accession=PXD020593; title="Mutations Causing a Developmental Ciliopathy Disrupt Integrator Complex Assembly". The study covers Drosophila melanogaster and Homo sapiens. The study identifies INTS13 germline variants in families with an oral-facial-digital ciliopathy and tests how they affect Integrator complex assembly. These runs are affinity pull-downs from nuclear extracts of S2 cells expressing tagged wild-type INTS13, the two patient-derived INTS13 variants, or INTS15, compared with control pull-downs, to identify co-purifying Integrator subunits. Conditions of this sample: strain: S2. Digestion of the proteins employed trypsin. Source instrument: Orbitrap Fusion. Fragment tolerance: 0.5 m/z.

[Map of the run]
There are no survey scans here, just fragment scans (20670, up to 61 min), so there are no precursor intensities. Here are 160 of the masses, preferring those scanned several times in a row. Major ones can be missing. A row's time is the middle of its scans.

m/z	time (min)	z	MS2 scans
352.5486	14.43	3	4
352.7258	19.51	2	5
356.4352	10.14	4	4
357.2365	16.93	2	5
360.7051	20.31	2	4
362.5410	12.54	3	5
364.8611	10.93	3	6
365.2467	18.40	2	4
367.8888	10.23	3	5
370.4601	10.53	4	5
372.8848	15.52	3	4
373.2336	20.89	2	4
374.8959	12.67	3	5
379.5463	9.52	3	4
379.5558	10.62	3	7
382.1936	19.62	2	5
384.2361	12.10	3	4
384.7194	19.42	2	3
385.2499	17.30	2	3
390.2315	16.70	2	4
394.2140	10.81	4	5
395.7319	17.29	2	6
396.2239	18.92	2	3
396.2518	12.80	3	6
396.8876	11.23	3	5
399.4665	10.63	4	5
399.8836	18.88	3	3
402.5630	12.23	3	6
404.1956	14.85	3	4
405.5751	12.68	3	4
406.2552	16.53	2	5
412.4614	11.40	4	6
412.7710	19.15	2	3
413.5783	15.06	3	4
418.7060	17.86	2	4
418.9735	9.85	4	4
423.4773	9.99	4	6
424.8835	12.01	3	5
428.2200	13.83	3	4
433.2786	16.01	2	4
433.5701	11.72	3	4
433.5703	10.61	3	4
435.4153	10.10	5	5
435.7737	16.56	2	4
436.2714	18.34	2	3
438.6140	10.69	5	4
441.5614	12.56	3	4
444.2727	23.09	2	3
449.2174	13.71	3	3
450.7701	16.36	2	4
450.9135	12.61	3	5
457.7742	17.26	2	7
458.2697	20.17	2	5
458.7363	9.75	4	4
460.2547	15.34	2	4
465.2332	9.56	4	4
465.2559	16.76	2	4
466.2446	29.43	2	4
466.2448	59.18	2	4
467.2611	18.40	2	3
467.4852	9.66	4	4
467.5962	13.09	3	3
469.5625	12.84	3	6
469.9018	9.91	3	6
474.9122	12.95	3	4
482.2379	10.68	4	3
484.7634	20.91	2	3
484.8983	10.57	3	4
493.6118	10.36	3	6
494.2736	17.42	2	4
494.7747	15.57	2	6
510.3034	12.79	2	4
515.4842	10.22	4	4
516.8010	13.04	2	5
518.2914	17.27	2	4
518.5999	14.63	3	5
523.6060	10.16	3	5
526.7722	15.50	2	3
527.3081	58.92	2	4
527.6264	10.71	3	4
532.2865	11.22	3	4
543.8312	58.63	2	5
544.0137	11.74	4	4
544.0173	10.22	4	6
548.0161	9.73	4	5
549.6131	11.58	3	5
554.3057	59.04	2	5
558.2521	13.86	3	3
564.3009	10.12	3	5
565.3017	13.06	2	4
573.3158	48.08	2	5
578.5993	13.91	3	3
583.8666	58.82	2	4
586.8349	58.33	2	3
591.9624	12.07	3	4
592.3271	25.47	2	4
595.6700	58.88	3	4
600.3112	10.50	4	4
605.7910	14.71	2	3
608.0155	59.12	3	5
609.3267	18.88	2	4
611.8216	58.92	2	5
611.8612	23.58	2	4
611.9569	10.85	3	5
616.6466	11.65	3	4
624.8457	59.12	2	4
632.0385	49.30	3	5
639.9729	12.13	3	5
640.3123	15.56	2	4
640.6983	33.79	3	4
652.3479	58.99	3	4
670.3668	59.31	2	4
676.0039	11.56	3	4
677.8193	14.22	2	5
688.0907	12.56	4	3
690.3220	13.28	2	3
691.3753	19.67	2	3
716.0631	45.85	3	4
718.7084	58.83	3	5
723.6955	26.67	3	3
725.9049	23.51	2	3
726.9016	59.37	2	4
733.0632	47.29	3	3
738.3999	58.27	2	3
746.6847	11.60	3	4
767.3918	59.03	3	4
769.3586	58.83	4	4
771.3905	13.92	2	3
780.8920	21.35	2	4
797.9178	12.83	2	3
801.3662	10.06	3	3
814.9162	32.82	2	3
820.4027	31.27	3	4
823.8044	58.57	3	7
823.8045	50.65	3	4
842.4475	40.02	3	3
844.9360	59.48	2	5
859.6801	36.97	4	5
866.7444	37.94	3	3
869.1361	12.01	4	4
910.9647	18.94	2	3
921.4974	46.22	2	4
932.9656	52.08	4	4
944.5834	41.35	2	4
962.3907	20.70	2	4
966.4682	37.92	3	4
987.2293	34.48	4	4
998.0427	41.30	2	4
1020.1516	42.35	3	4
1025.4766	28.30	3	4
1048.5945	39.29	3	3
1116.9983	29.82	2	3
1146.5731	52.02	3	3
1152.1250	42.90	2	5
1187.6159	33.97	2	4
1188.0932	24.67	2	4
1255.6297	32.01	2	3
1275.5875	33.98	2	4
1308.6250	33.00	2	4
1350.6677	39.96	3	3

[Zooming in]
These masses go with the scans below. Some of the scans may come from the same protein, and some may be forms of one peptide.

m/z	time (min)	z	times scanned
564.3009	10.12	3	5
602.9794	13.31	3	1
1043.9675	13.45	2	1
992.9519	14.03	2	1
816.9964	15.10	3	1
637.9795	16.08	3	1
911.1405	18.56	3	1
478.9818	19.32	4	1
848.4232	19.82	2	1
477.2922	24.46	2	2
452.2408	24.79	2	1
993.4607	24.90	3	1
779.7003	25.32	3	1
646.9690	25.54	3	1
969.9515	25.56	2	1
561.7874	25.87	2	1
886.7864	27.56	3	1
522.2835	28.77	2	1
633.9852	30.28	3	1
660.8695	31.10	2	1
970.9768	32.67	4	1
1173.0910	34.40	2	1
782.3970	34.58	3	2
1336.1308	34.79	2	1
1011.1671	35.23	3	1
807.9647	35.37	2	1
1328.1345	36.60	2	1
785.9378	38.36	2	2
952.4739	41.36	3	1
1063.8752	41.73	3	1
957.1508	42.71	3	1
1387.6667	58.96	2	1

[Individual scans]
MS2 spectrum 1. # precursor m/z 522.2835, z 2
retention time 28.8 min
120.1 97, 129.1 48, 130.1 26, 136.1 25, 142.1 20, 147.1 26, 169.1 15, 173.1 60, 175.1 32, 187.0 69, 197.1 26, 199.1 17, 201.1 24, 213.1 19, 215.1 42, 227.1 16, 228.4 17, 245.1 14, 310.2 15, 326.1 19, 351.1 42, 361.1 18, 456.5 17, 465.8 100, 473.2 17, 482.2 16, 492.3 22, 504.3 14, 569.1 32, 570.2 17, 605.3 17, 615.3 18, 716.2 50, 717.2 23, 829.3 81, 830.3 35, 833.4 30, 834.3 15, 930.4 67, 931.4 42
Candidate sequences: unknown

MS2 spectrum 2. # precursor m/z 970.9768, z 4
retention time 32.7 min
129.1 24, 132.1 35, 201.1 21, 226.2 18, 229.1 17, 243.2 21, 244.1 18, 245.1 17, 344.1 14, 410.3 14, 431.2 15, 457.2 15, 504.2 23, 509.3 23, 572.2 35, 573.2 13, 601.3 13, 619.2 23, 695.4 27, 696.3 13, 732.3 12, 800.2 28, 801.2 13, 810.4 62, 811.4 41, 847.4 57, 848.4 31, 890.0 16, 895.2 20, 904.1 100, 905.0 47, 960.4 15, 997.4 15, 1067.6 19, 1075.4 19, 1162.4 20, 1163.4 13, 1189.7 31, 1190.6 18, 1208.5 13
Candidate sequences:
  KPAIVSVDPWDGKDGQLPTEEDIDLSDIDLDKDEL 99%
Source protein: Protein disulfide-isomerase A6 homolog (CaBP1, Q9V438)
Annotation:
  132.1 y1
  226.2 b2
  243.2 y2-H2O
  410.3 b4
  504.2 y4
  509.3 b5
  601.3 y5-H2O
  619.2 y5
  695.4 b7
  696.3 b7+i
  732.3 y6
  810.4 b8
  811.4 b8+i
  847.4 y7
  848.4 y7+i
  904.1 b17²⁺
  960.4 y8
  1067.6 b20²⁺
  1075.4 y9
  1162.4 y10
  1163.4 y10+i
  1189.7 b22²⁺
  1208.5 b11

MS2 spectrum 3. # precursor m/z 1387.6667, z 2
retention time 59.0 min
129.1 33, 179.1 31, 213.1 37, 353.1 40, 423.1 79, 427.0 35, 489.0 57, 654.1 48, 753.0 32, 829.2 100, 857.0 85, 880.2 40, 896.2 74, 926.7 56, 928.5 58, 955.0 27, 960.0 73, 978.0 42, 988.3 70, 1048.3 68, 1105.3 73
Candidate sequences:
  VIYAVNAGGDEHTDLNGVQYDADPLK 50%
  none of these 50%
Source protein: FI23935p1 (CG9257-RA, T1W1L4), if the peptide is right
Annotation:
  213.1 b2
  1048.3 y9
  1105.3 y10

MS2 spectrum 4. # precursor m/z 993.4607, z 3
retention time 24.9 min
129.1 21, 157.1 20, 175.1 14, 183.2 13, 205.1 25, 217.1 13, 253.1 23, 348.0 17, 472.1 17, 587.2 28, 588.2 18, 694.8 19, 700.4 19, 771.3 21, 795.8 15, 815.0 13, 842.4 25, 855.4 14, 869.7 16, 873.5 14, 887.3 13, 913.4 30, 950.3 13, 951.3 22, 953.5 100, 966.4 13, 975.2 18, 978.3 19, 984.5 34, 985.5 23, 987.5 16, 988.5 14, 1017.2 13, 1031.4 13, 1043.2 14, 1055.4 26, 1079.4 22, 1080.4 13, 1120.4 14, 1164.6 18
Candidate sequences:
  TMDTSDNEDNNNTKEDVAAAAALGQLAAK 90%
Source protein: RE18252p (Dmel\CG5953, Q9VJK4)
Annotation:
  205.1 a2
  348.0 b3
  587.2 y6
  700.4 y7
  771.3 y8
  842.4 y9
  855.4 b15²⁺
  913.4 y10
  953.5 b17-H2O²⁺
  966.4 y11-H2O
  984.5 y11
  987.5 precursor-H2O³⁺
  1043.2 y21²⁺
  1055.4 y12
  1164.6 y23²⁺

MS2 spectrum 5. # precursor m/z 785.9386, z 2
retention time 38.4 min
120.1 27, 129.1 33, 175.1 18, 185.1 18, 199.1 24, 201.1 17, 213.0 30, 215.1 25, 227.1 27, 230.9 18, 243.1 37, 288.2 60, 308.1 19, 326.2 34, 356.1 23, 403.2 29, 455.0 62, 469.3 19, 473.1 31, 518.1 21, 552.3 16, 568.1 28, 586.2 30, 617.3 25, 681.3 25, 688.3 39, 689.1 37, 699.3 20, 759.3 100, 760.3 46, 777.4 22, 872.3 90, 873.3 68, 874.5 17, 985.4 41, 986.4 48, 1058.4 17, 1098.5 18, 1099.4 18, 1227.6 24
Candidate sequences:
  ETIELLIAAVDDLR 99%
Source protein: 5'-3' exoribonuclease 1 (pcm, E1JJR3)
Annotation:
  175.1 y1
  213.0 b2-H2O
  230.9 b2
  288.2 y2
  403.2 y3
  473.1 b4
  518.1 y4
  568.1 b5-H2O
  586.2 b5
  617.3 y5
  681.3 b6-H2O
  688.3 y6
  699.3 b6
  759.3 y7
  760.3 y7+i
  872.3 y8
  985.4 y9
  1098.5 y10
  1227.6 y11

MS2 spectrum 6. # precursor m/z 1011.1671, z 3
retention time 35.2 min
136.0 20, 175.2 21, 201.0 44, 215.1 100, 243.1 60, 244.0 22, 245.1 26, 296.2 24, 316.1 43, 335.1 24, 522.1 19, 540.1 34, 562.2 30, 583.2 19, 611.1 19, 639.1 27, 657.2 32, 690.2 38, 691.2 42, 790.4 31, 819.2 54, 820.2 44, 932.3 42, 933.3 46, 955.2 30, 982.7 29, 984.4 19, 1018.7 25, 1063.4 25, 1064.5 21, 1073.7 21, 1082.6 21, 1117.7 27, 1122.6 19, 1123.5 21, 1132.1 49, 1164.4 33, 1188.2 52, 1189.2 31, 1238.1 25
Candidate sequences:
  ELAEDVIVQAHLGTLYDTMLEQNLC[+57.0215]R 90%
Source protein: 26S proteasome non-ATPase regulatory subunit 11 (Rpn6, Q7KLV9)
Annotation:
  136.0 imm(Y)
  175.2 y1
  215.1 a2
  243.1 b2
  335.1 y2
  540.1 b5-H2O
  562.2 y4
  639.1 b6-H2O
  657.2 b6
  690.2 y5
  819.2 y6
  932.3 y7
  982.7 y16²⁺
  1063.4 y8
  1064.5 y8+i
  1122.6 y19-H2O²⁺
  1164.4 y9
  1188.2 y20²⁺
  1238.1 y21²⁺

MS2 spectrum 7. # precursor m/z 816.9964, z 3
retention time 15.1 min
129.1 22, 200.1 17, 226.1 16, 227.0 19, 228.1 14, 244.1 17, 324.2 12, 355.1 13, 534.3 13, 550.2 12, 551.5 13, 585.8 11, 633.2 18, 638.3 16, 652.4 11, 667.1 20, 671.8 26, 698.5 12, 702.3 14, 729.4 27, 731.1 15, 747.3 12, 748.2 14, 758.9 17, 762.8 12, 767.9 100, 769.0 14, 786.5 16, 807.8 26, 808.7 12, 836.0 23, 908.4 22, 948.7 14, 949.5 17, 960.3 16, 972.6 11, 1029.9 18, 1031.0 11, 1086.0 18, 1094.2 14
Candidate sequences:
  SSSENENEDDSQGAHDVETWGR 90%
Source protein: ATP-dependent RNA helicase abstrakt (abs, Q9V3C0)
Annotation:
  244.1 b3-H2O
  671.8 y12²⁺
  729.4 y13²⁺ or y6-H2O
  747.3 y6
  748.2 b7
  908.4 y16²⁺
  1029.9 y18²⁺

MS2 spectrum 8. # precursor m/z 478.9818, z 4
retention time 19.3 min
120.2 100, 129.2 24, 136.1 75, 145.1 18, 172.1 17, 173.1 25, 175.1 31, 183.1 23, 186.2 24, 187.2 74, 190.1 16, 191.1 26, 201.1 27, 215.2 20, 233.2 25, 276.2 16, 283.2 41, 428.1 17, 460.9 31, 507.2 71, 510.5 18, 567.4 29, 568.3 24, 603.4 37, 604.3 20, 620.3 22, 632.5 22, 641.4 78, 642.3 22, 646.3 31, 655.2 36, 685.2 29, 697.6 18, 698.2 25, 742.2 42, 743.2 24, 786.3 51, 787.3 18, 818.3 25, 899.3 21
Candidate sequences:
  N[+0.9840]GQAFLSGTHLTGGGAMHR 85%
  none of these 15%
Source protein: Ribosomal RNA-processing protein 42 (Rrp42, Q29QQ9)
Annotation:
  120.2 imm(F)
  145.1 a2
  173.1 b2
  175.1 y1
  428.1 y13³⁺
  632.5 y13-H2O²⁺ or b6
  641.4 y13²⁺
  685.2 y7
  698.2 y14²⁺
  786.3 y8
  787.3 y8+i
  899.3 y9 or y18²⁺

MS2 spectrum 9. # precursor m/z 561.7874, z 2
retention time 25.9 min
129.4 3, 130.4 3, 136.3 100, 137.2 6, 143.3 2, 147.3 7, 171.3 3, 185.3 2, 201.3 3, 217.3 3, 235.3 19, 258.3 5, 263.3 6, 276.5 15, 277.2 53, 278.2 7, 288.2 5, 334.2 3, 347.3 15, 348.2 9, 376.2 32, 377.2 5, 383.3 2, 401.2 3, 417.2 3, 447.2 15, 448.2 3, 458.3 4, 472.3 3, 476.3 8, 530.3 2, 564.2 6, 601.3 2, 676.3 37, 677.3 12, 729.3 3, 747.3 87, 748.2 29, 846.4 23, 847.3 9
Candidate sequences:
  [+42.0106]-AYVALSEAEK 99%
Source protein: Ribosomal RNA-processing protein 42 (Rrp42, Q29QQ9)
Annotation:
  136.3 imm(Y)
  147.3 y1
  258.3 y2-H2O
  277.2 b2
  347.3 y3
  376.2 b3
  377.2 b3+i
  447.2 b4
  448.2 b4+i
  458.3 y4-H2O
  476.3 y4
  676.3 y6
  677.3 y6+i
  729.3 y7-H2O
  747.3 y7
  748.2 y7+i
  846.4 y8

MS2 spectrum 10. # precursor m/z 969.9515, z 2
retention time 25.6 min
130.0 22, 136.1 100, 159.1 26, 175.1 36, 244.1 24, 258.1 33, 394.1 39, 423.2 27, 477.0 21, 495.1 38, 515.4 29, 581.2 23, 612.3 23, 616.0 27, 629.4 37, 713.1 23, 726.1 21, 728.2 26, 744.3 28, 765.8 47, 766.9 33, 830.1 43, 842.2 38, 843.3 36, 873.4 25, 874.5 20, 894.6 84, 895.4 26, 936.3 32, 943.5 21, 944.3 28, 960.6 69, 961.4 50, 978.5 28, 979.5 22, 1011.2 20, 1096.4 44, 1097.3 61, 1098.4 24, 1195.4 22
Candidate sequences:
  C[+39.9949]LHTFAEHTDQVWGVR 70%
  none of these 30%
Source protein: Uncharacterized protein (Ski8, Q9XZ19), if the peptide is right
Annotation:
  159.1 imm(W)
  175.1 y1
  394.1 b3
  477.0 b4-H2O
  495.1 b4
  616.0 y5
  713.1 b6
  744.3 y6
  842.2 b7
  943.5 y8-NH3
  960.6 y8
  1097.3 y9
  1098.4 y9+i
  1195.4 b10

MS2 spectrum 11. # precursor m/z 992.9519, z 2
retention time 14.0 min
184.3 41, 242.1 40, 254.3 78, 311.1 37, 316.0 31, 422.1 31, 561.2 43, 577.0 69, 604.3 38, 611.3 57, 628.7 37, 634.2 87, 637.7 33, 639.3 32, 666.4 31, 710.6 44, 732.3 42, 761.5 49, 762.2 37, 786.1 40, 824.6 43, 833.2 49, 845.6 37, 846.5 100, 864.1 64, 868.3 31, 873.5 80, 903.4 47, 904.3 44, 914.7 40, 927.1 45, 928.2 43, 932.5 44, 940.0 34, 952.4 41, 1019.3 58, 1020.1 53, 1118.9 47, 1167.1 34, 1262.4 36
Candidate sequences:
  LSAYGSSGGSVDAAQGSGSGGGR 90%
Source protein: Serine/threonine-protein kinase minibrain (mnb, P49657)
Annotation:
  561.2 b6-H2O
  577.0 y7
  634.2 y8
  666.4 b7
  762.2 y9
  833.2 y10
  904.3 y11
  1019.3 y12
  1262.4 y15

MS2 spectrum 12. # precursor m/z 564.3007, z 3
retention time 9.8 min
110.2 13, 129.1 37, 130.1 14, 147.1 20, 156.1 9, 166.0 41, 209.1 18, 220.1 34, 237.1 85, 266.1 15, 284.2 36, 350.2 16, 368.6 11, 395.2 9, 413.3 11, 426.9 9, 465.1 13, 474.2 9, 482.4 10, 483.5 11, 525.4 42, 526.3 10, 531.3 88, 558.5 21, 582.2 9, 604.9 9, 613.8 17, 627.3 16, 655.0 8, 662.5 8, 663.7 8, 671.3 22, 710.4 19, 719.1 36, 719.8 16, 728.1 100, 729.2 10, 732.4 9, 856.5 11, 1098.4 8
Candidate sequences:
  VHLDKNQQTTIEHK 99%
Source protein: Small ribosomal subunit protein eS7 (RpS7, Q9VA91)
Annotation:
  129.1 y1-H2O
  147.1 y1
  209.1 a2
  237.1 b2
  266.1 y2-H2O
  284.2 y2
  350.2 b3
  395.2 y3-H2O
  413.3 y3
  465.1 b4
  482.4 b8²⁺
  526.3 y4
  531.3 y13³⁺
  558.5 precursor-H2O³⁺
  604.9 y10-H2O²⁺
  613.8 y10²⁺
  627.3 y5
  662.5 y11-H2O²⁺
  671.3 y11²⁺
  710.4 y6-H2O
  719.1 y12-H2O²⁺
  728.1 y12²⁺
  856.5 y7
  1098.4 y9

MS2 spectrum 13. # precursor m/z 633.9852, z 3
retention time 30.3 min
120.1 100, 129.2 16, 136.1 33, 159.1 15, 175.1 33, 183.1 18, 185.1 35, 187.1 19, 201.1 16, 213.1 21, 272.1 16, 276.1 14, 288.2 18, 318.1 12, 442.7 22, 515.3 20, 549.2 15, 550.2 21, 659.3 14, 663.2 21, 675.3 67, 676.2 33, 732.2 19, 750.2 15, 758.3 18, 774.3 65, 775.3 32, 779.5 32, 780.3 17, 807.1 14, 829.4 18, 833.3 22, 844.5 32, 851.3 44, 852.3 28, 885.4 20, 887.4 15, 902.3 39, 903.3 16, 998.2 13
Candidate sequences:
  DRDYLSTFQVC[+57.0215]NLLR 99%
Source protein: 5'-3' exoribonuclease 1 (pcm, E1JJR3)
Annotation:
  120.1 imm(F)
  136.1 imm(Y)
  175.1 y1
  201.1 y3²⁺
  272.1 b2
  288.2 y2
  515.3 y4
  550.2 b4
  663.2 b5
  675.3 y5
  676.2 y5+i
  732.2 b6-H2O
  750.2 b6 or b12²⁺
  774.3 y6
  775.3 y6+i
  807.1 b13²⁺
  833.3 b7-H2O
  851.3 b7
  852.3 b7+i
  902.3 y7
  903.3 y7+i
  998.2 b8

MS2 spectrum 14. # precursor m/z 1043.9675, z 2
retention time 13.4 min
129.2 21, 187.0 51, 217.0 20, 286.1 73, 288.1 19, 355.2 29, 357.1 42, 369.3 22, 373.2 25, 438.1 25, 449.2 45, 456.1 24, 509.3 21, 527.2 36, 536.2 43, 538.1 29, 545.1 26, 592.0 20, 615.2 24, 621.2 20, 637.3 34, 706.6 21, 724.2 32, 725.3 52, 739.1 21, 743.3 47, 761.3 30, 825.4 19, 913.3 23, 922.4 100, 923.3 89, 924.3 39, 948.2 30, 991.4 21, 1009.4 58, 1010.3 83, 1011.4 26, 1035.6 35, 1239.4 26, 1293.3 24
Candidate sequences:
  DAVSTASESTESPTSTSSQSK 99%
Source protein: Biorientation defective 1, isoform E (BOD1, A0A0B4KHZ9)
Annotation:
  187.0 b2
  217.0 y2-NH3
  286.1 b3
  355.2 b4-H2O
  373.2 b4
  449.2 y4
  456.1 b5-H2O
  527.2 b6-H2O
  536.2 y5
  545.1 b6
  615.2 b7-NH3
  637.3 y6
  724.2 y7
  743.3 b8-H2O
  761.3 b8
  825.4 y8
  922.4 y9
  991.4 y10-H2O
  1009.4 y10
  1239.4 y12

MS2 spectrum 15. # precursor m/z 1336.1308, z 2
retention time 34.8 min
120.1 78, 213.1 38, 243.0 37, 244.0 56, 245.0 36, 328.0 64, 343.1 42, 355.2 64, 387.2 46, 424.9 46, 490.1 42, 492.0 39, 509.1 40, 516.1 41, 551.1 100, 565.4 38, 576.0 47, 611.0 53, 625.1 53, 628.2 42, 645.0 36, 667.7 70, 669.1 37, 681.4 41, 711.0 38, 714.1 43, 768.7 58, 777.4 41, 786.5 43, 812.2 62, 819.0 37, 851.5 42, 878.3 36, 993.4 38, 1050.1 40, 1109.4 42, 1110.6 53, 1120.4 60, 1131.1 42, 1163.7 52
Candidate sequences:
  VTATM[+15.9949]LDAGITDLIISDNPYDC[+57.0215]TR 60%
  none of these 40%
Source protein: Ribosomal RNA-processing protein 42 (Rrp42, Q29QQ9), if the peptide is right
Annotation:
  244.0 a3
  355.2 b4-H2O
  551.1 y4
  714.1 y5

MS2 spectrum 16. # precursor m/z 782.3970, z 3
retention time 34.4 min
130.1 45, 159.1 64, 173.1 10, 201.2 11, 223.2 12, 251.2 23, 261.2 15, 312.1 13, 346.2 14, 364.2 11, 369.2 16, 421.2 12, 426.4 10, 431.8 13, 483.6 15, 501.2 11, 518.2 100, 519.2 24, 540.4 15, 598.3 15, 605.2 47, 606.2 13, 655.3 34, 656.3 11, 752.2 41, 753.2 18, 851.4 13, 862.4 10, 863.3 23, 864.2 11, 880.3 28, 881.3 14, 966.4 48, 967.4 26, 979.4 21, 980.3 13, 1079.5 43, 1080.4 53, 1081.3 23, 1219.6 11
Candidate sequences:
  HLLSFGPVDLWTVQFSPC[+57.0215]NK 99%
Source protein: Uncharacterized protein (Ski8, Q9XZ19)
Annotation:
  159.1 imm(W)
  223.2 a2
  251.2 b2
  261.2 y2
  346.2 b3-H2O
  364.2 b3
  421.2 y3
  426.4 b8²⁺
  483.6 b9²⁺
  501.2 y4-NH3
  518.2 y4
  519.2 y4+i
  540.4 b10²⁺
  598.3 b5
  605.2 y5
  606.2 y5+i
  655.3 b6
  656.3 b6+i
  752.2 y6
  753.2 y6+i
  851.4 b8
  863.3 y7-NH3
  864.2 y7-NH3+i
  880.3 y7
  881.3 y7+i
  966.4 b9
  967.4 b9+i
  979.4 y8
  980.3 y8+i
  1079.5 b10
  1080.4 y9
  1081.3 y9+i

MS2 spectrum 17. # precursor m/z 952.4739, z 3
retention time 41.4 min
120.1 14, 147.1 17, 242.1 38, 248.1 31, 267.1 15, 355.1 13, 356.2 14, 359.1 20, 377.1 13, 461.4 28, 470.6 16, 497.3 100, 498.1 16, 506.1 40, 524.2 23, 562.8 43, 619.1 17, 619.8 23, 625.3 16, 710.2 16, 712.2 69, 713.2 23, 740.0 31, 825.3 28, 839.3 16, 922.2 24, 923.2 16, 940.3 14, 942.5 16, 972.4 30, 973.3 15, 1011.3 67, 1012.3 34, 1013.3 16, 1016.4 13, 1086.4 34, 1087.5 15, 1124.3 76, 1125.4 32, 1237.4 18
Candidate sequences:
  HESLQDETALLQLYQNFLSTFETK 99%
Source protein: 26S proteasome non-ATPase regulatory subunit 13 (Rpn9, Q7KMP8)
Annotation:
  120.1 imm(F)
  147.1 y1
  248.1 y2
  267.1 b2
  359.1 y3-H2O
  377.1 y3
  470.6 b8²⁺
  506.1 b9²⁺ or y4-H2O
  524.2 y4
  562.8 b10²⁺
  619.1 b11²⁺
  625.3 y5
  710.2 b6
  712.2 y6
  713.2 y6+i
  740.0 b13²⁺
  825.3 y7
  839.3 b7
  922.2 b8-H2O
  923.2 b8-H2O+i
  940.3 b8
  942.5 b16²⁺
  972.4 y8
  973.3 y8+i
  1011.3 b9
  1012.3 b9+i
  1016.4 b17²⁺
  1086.4 y9
  1087.5 y9+i
  1124.3 b10
  1125.4 b10+i
  1237.4 b11

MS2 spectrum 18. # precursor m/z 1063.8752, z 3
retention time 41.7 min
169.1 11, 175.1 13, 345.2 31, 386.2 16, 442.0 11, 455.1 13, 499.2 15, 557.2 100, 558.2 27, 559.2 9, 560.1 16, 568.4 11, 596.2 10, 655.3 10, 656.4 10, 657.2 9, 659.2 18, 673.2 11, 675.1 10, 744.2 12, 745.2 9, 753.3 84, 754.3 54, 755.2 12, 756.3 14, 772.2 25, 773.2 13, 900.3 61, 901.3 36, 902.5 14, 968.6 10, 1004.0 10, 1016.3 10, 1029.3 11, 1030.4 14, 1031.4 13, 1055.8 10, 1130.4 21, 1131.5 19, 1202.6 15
Candidate sequences:
  VSQALC[+57.0215]LPVSVYELVENSATEFPVPDAVR 99%
Source protein: TBC1 domain family member 23 (TBC1D23, Q9VPW9)
Annotation:
  169.1 b2-H2O
  175.1 y1
  345.2 y3
  386.2 b4
  499.2 b5
  557.2 y5
  558.2 y5+i
  659.2 b6
  744.2 a7
  753.3 y7
  754.3 y7+i
  772.2 b7
  773.2 b7+i
  900.3 y8
  901.3 y8+i
  968.6 b9
  1029.3 y9
  1030.4 b19²⁺
  1130.4 y10
  1131.5 y10+i

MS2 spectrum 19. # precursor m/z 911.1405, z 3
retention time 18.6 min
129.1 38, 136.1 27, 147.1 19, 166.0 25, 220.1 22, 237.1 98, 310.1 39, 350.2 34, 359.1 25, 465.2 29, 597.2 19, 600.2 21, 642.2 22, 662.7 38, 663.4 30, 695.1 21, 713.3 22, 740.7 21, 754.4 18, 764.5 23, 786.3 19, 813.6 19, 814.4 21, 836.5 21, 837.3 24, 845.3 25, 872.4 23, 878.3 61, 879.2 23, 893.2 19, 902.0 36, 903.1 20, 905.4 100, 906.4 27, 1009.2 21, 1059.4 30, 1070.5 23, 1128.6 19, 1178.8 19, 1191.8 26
Compared with scan 12, the neutral mass is about 1040.52 Da heavier. Recurring here: scan 12's b2, b3, b4 and y1. Shifted by that mass, divided by the ion's charge: scan 12's y11²⁺ to 1191.8 (y20²⁺ here), y13³⁺ to 878.3 (y22³⁺ here).
Candidate sequences:
  VHLDKNQQTTIEHKVDTFTSVYK 90%
Source protein: Small ribosomal subunit protein eS7 (RpS7, Q9VA91)
Annotation:
  129.1 y1-H2O
  136.1 imm(Y)
  147.1 y1
  237.1 b2
  310.1 y2
  350.2 b3
  465.2 b4
  597.2 y5
  662.7 y11²⁺
  837.3 b14²⁺
  845.3 y7
  878.3 y22³⁺
  905.4 precursor-H2O³⁺
  1070.5 y18²⁺
  1191.8 y20²⁺

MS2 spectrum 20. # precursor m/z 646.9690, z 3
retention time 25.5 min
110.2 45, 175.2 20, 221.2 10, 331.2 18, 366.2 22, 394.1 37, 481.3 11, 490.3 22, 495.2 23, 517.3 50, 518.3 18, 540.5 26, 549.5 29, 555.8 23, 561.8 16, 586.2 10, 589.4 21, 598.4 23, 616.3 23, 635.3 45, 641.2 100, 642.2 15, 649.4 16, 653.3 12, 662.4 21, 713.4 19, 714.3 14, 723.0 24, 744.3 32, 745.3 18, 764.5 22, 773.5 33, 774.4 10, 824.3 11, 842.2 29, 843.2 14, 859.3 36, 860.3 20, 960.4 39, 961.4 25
Candidate sequences:
  C[+39.9949]LHTFAEHTDQVWGVR 70%
  none of these 30%
Source protein: Uncharacterized protein (Ski8, Q9XZ19), if the peptide is right
Annotation:
  110.2 imm(H)
  175.2 y1
  331.2 y3
  366.2 a3
  394.1 b3
  490.3 b8²⁺
  495.2 b4
  517.3 y4
  518.3 y4+i
  549.5 y9²⁺
  561.8 y14³⁺
  598.4 b10²⁺
  616.3 y5
  641.2 precursor-H2O³⁺
  649.4 y11²⁺
  653.3 b11-H2O²⁺
  662.4 b11²⁺
  713.4 b6
  723.0 y12²⁺
  744.3 y6
  745.3 y6+i
  764.5 y13-H2O²⁺
  773.5 y13²⁺
  824.3 b7-H2O or b14-H2O²⁺
  842.2 b7 or y14²⁺
  859.3 y7
  860.3 y7+i
  960.4 y8
  961.4 y8+i

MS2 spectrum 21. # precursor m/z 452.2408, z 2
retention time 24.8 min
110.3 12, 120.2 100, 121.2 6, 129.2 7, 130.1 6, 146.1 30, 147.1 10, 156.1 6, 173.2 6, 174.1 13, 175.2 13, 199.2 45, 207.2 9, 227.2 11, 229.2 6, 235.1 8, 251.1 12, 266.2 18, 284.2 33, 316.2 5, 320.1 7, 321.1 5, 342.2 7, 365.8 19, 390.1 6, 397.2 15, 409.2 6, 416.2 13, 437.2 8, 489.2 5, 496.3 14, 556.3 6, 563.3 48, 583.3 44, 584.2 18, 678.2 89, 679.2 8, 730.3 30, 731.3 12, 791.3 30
Candidate sequences:
  [+42.0106]-MFSVLHK 99%
Source protein: Uncharacterized protein (Ski8, Q9XZ19)
Annotation:
  120.2 imm(F)
  129.2 y1-H2O
  146.1 a1
  174.1 b1
  266.2 y2-H2O
  284.2 y2
  321.1 b2
  365.8 y6²⁺
  390.1 b3-H2O
  397.2 y3
  489.2 b4-H2O
  496.3 y4
  583.3 y5
  584.2 y5+i
  730.3 y6
  731.3 y6+i

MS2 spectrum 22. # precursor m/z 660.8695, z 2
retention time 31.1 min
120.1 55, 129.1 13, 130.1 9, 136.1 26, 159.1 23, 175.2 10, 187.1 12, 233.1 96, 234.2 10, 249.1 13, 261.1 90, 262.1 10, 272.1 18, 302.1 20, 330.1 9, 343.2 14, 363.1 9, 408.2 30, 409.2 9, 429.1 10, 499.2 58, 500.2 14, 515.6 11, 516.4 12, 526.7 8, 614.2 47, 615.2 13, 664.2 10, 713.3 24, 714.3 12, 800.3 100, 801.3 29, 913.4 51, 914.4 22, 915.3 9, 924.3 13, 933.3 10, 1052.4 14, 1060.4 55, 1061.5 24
Candidate sequences:
  LFFLSVDGVAPR 99%
Source protein: 5'-3' exoribonuclease 1 (pcm, E1JJR3)
Annotation:
  120.1 imm(F)
  175.2 y1
  233.1 a2
  261.1 b2
  272.1 y2
  343.2 y3
  408.2 b3
  409.2 b3+i
  499.2 y5
  500.2 y5+i
  614.2 y6
  615.2 y6+i
  713.3 y7
  714.3 y7+i
  800.3 y8
  801.3 y8+i
  913.4 y9
  914.4 y9+i
  1060.4 y10
  1061.5 y10+i

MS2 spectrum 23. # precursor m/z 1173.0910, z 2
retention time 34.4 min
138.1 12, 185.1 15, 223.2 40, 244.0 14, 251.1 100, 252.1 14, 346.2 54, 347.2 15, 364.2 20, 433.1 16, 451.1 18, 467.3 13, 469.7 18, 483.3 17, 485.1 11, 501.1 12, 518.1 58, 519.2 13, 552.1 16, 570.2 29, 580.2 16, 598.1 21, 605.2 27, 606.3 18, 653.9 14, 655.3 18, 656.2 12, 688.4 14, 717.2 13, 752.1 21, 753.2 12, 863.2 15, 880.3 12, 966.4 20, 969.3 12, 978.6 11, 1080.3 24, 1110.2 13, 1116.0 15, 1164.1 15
The same neutral mass as scan 16, in a different charge state and at about the same time. The peaks in common include scan 16's b3, b5, b6, b9, y4, y5, y7 and y9.
Candidate sequences:
  HLLSFGPVDLWTVQFSPC[+57.0215]NK 99%
Source protein: Uncharacterized protein (Ski8, Q9XZ19)
Annotation:
  223.2 a2
  244.0 y2-NH3
  251.1 b2
  346.2 b3-H2O
  364.2 b3
  433.1 b4-H2O
  451.1 b4
  501.1 y4-NH3
  518.1 y4
  519.2 y4+i
  570.2 a5
  580.2 b5-H2O
  598.1 b5
  605.2 y5
  655.3 b6
  752.1 y6 or b7
  863.2 y7-NH3
  880.3 y7
  966.4 b9
  1080.3 y9
  1164.1 precursor-H2O²⁺

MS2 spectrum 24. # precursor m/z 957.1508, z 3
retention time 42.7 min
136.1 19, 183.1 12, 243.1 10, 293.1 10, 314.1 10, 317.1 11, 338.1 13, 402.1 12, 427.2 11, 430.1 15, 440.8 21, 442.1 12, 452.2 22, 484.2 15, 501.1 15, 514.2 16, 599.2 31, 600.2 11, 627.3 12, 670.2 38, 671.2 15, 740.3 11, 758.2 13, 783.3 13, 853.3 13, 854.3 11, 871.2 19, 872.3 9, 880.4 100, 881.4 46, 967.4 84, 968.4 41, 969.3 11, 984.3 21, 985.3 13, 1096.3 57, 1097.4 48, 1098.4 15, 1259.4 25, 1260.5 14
Candidate sequences:
  GGSDLAQELILSLQNAYESPLAFNYR 99%
Source protein: Ribosomal RNA-processing protein 42 (Rrp42, Q29QQ9)
Annotation:
  136.1 imm(Y)
  317.1 b4
  338.1 y2
  402.1 a5
  430.1 b5
  440.8 y7²⁺
  452.2 y3
  484.2 y8²⁺
  501.1 b6
  599.2 y4
  600.2 y4+i
  670.2 y5
  671.2 y5+i
  740.3 b8-H2O
  758.2 b8
  783.3 y6
  853.3 b9-H2O
  871.2 b9
  872.3 b9+i
  880.4 y7
  881.4 y7+i
  967.4 y8
  968.4 y8+i
  984.3 b10
  985.3 b10+i
  1096.3 y9
  1259.4 y10
  1260.5 y10+i

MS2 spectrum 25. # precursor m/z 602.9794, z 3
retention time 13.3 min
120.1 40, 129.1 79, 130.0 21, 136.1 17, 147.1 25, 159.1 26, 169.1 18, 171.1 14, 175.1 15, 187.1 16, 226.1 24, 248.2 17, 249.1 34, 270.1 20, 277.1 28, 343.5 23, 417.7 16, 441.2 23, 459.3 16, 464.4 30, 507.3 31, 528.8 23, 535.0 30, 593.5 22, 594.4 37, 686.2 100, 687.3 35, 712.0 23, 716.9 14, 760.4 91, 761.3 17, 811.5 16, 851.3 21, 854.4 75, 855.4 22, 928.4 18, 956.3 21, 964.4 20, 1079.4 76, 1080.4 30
Candidate sequences:
  VSTPTNKPQPAPNNWR 90%
Source protein: 5'-3' exoribonuclease 1 (pcm, E1JJR3)
Annotation:
  159.1 imm(W)
  169.1 b2-H2O
  175.1 y1
  187.1 b2
  270.1 b3-H2O
  343.5 y5²⁺
  441.2 y11³⁺
  507.3 y13³⁺
  686.2 y5
  687.3 y5+i
  712.0 y12²⁺
  760.4 y13²⁺
  854.4 y7 or y15²⁺
  1079.4 y9
  1080.4 y9+i

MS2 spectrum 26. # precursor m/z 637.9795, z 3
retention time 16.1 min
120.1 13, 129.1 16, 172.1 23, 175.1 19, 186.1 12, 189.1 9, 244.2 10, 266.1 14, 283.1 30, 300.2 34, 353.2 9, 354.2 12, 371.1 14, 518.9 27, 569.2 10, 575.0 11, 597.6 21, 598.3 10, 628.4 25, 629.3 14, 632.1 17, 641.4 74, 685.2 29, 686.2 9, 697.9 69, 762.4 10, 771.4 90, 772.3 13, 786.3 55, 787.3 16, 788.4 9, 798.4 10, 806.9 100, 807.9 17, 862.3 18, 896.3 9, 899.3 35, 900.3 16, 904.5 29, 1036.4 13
Compared with scan 8, this peptide measures about 0.98 Da lighter. Recurring here: scan 8's y1, y7, y8, y13²⁺ and y14²⁺.
Candidate sequences:
  NGQAFLSGTHLTGGGAMHR 99%
Source protein: Ribosomal RNA-processing protein 42 (Rrp42, Q29QQ9)
Annotation:
  120.1 imm(F)
  172.1 b2
  175.1 y1
  283.1 b3-NH3
  300.2 b3
  353.2 b4-H2O
  354.2 b4-NH3
  371.1 b4
  518.9 y10²⁺
  569.2 y11²⁺
  597.6 y12²⁺
  628.4 y6
  632.1 precursor-H2O³⁺
  641.4 y13²⁺
  685.2 y7
  686.2 y7+i
  697.9 y14²⁺
  762.4 y15-H2O²⁺
  771.4 y15²⁺
  786.3 y8
  787.3 y8+i
  806.9 y16²⁺
  899.3 y9 or y18²⁺
  1036.4 y10

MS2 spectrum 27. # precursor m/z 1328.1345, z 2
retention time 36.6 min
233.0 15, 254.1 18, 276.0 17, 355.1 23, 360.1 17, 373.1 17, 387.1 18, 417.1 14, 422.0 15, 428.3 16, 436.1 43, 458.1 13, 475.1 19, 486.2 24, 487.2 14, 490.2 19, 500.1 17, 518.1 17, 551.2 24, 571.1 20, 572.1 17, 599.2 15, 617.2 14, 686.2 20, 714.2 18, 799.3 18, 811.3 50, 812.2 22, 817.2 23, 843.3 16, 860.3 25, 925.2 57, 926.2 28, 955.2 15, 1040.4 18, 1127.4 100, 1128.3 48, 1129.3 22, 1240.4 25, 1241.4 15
Candidate sequences:
  VTATMLDAGITDLIISDNPYDC[+57.0215]TR 99%
Source protein: Ribosomal RNA-processing protein 42 (Rrp42, Q29QQ9)
Annotation:
  254.1 b3-H2O
  276.0 y2
  355.1 b4-H2O
  373.1 b4
  436.1 y3
  486.2 b5-H2O
  551.2 y4
  599.2 b6-H2O
  617.2 b6
  714.2 y5
  811.3 y6
  812.2 y6+i
  843.3 b9-NH3
  860.3 b9
  925.2 y7
  926.2 y7+i
  1040.4 y8
  1127.4 y9
  1128.3 y9+i
  1240.4 y10
  1241.4 y10+i

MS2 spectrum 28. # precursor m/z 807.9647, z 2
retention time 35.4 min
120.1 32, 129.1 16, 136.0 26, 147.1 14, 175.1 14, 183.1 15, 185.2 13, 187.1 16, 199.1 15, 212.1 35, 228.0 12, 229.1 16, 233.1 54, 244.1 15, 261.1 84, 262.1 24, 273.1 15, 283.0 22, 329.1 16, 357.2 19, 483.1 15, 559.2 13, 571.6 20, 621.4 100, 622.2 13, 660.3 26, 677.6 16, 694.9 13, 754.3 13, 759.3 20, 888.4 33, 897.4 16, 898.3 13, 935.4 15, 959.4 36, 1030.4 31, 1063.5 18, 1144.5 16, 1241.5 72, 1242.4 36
Candidate sequences:
  FLIPNAAEVTALISR 99%
Source protein: TBC1 domain family member 23 (TBC1D23, Q9VPW9)
Annotation:
  175.1 y1
  233.1 a2
  244.1 y2-H2O or b2-NH3
  261.1 b2
  357.2 y3-H2O or b3-NH3
  559.2 y5
  621.4 y12²⁺
  660.3 y6
  759.3 y7
  888.4 y8
  959.4 y9
  1030.4 y10
  1144.5 y11
  1241.5 y12
  1242.4 y12+i

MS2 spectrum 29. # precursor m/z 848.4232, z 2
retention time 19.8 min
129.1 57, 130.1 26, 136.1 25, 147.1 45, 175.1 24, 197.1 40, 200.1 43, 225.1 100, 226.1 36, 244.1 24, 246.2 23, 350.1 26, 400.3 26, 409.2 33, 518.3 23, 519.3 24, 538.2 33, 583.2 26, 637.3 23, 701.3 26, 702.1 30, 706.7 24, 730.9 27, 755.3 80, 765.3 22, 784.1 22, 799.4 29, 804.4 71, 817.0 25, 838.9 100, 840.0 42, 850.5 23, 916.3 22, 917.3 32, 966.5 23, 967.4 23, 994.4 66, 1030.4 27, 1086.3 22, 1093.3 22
Candidate sequences:
  AGAASMNVTQQVEYVK 99%
Source protein: ATP-dependent RNA helicase abstrakt (abs, Q9V3C0)
Annotation:
  129.1 b2 or y1-H2O
  136.1 imm(Y)
  147.1 y1
  200.1 b3
  246.2 y2
  409.2 y3
  538.2 y4
  637.3 y5
  702.1 b8
  765.3 y6
  994.4 y8

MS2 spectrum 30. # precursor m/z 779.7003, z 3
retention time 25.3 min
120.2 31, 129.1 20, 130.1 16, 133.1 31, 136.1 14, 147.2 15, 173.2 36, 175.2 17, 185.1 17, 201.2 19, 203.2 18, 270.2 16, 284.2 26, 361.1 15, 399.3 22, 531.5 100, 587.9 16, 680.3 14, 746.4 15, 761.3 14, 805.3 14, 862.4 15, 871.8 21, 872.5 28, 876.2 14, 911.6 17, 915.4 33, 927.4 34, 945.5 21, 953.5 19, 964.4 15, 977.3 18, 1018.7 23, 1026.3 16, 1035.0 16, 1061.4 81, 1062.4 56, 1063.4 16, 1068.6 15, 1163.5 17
Candidate sequences:
  SLC[+57.0215]FSPNSQLLLTASDDGHM[+15.9949]K 90%
Source protein: Uncharacterized protein (Ski8, Q9XZ19)
Annotation:
  120.2 imm(F)
  129.1 y1-H2O
  147.2 y1
  173.2 a2
  201.2 b2
  361.1 b3
  805.3 y7
  871.8 y16²⁺
  876.2 y8
  915.4 y17²⁺
  977.3 y9

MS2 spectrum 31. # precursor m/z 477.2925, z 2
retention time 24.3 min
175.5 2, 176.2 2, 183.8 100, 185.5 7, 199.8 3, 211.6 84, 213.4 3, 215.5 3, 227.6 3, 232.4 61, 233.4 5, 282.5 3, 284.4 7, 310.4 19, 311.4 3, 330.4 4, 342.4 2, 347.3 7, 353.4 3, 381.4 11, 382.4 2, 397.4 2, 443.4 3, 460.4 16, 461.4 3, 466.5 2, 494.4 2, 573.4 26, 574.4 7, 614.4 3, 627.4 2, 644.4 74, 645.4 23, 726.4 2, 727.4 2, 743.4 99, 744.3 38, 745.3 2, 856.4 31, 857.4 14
Candidate sequences:
  PLVALLDGR 90%
Annotation:
  232.4 y2
  282.5 a3
  310.4 b3
  330.4 y3-NH3
  347.3 y3
  353.4 a4
  381.4 b4
  382.4 b4+i
  443.4 y4-NH3
  460.4 y4
  461.4 y4+i
  466.5 a5
  494.4 b5
  573.4 y5
  574.4 y5+i
  644.4 y6
  645.4 y6+i
  743.4 y7
  744.3 y7+i
  856.4 y8
  857.4 y8+i

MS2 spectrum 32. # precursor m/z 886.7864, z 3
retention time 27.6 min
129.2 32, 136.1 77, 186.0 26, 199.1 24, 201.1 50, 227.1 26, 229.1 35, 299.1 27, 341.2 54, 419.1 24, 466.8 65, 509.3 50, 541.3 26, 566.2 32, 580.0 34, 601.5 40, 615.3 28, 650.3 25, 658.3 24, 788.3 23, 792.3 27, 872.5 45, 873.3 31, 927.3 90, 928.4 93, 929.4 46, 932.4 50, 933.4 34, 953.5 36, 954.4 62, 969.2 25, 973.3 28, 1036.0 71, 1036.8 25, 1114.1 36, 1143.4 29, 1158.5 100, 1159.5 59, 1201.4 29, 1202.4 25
Candidate sequences:
  ANIDDANNASIESIAPEPVQVPAPPK selected as M+1 90%
Source protein: Biorientation defective 1, isoform E (BOD1, A0A0B4KHZ9)
Annotation:
  129.2 y1-H2O
  186.0 b2
  227.1 y2-NH3
  299.1 b3
  341.2 y3
  466.8 y9²⁺
  509.3 y5
  580.0 y11²⁺
  615.3 y12²⁺
  658.3 b13²⁺
  932.4 y9
  933.4 y9+i
  969.2 b10-NH3
  1158.5 y11
  1159.5 y11+i

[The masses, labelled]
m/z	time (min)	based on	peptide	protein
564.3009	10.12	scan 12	VHLDKNQQTTIEHK	RpS7
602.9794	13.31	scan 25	VSTPTNKPQPAPNNWR	pcm
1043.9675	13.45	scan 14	DAVSTASESTESPTSTSSQSK	BOD1
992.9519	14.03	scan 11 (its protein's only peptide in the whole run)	LSAYGSSGGSVDAAQGSGSGGGR	mnb (rests on one peptide)
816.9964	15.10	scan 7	SSSENENEDDSQGAHDVETWGR	abs
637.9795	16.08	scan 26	NGQAFLSGTHLTGGGAMHR	Rrp42
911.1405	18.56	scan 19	VHLDKNQQTTIEHKVDTFTSVYK	RpS7
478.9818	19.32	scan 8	N[+0.9840]GQAFLSGTHLTGGGAMHR	Rrp42
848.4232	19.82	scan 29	AGAASMNVTQQVEYVK	abs
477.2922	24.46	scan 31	PLVALLDGR	-
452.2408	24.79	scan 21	[+42.0106]-MFSVLHK	Ski8
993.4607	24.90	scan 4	TMDTSDNEDNNNTKEDVAAAAALGQLAAK	RE18252p (Q9VJK4)
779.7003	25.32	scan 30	SLC[+57.0215]FSPNSQLLLTASDDGHM[+15.9949]K	Ski8
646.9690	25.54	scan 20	C[+39.9949]LHTFAEHTDQVWGVR (uncertain)	Ski8, if the peptide is right
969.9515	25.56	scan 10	C[+39.9949]LHTFAEHTDQVWGVR (uncertain)	Ski8, if the peptide is right
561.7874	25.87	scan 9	[+42.0106]-AYVALSEAEK	Rrp42
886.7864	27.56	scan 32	ANIDDANNASIESIAPEPVQVPAPPK selected as M+1	BOD1
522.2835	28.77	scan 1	not assigned	-
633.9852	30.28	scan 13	DRDYLSTFQVC[+57.0215]NLLR	pcm
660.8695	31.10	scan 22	LFFLSVDGVAPR	pcm
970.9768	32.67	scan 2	KPAIVSVDPWDGKDGQLPTEEDIDLSDIDLDKDEL	CaBP1
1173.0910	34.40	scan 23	HLLSFGPVDLWTVQFSPC[+57.0215]NK	Ski8
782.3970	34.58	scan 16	HLLSFGPVDLWTVQFSPC[+57.0215]NK	Ski8
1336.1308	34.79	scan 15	VTATM[+15.9949]LDAGITDLIISDNPYDC[+57.0215]TR (uncertain)	Rrp42, if the peptide is right
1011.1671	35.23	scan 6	ELAEDVIVQAHLGTLYDTMLEQNLC[+57.0215]R	Rpn6
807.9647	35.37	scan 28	FLIPNAAEVTALISR	TBC1D23
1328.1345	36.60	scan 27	VTATMLDAGITDLIISDNPYDC[+57.0215]TR	Rrp42
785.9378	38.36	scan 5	ETIELLIAAVDDLR	pcm
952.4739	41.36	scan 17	HESLQDETALLQLYQNFLSTFETK	Rpn9
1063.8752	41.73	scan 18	VSQALC[+57.0215]LPVSVYELVENSATEFPVPDAVR	TBC1D23
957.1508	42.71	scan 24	GGSDLAQELILSLQNAYESPLAFNYR	Rrp42
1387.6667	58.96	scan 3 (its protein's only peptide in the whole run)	VIYAVNAGGDEHTDLNGVQYDADPLK (only a guess)	FI23935p1 (T1W1L4), if the peptide is right (rests on one peptide)

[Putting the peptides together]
- Scans 5, 13, 22 and 25: 4 peptides of 5'-3' exoribonuclease 1 (pcm, E1JJR3). These scans cover residues 80-91, 866-880, 1013-1026 and 1232-1247 of its 1613 residues.
- Scans 7 and 29: 2 peptides of ATP-dependent RNA helicase abstrakt (abs, Q9V3C0). These scans cover residues 56-77 and 397-412 of its 619 residues.
- Scans 8, 9, 24, 26 and 27: 4 peptides of Ribosomal RNA-processing protein 42 (Rrp42, Q29QQ9). These scans cover residues 2-11, 97-122, 168-191 and 234-252 of its 296 residues. Scan 15 may belong here too.
- Scans 12 and 19: 2 peptides of Small ribosomal subunit protein eS7 (RpS7, Q9VA91). These scans cover residues 154-176 of its 194 residues.
- Scans 14 and 32: 2 peptides of Biorientation defective 1, isoform E (BOD1, A0A0B4KHZ9). These scans cover residues 329-354 and 568-588 of its 1151 residues.
- Scans 16, 21, 23 and 30: 3 peptides of Uncharacterized protein (Ski8, Q9XZ19). These scans cover residues 1-7, 121-140 and 217-237 of its 331 residues. Scans 10 and 20 may belong here too.
- Scans 18 and 28: 2 peptides of TBC1 domain family member 23 (TBC1D23, Q9VPW9). These scans cover residues 302-330 and 665-679 of its 689 residues.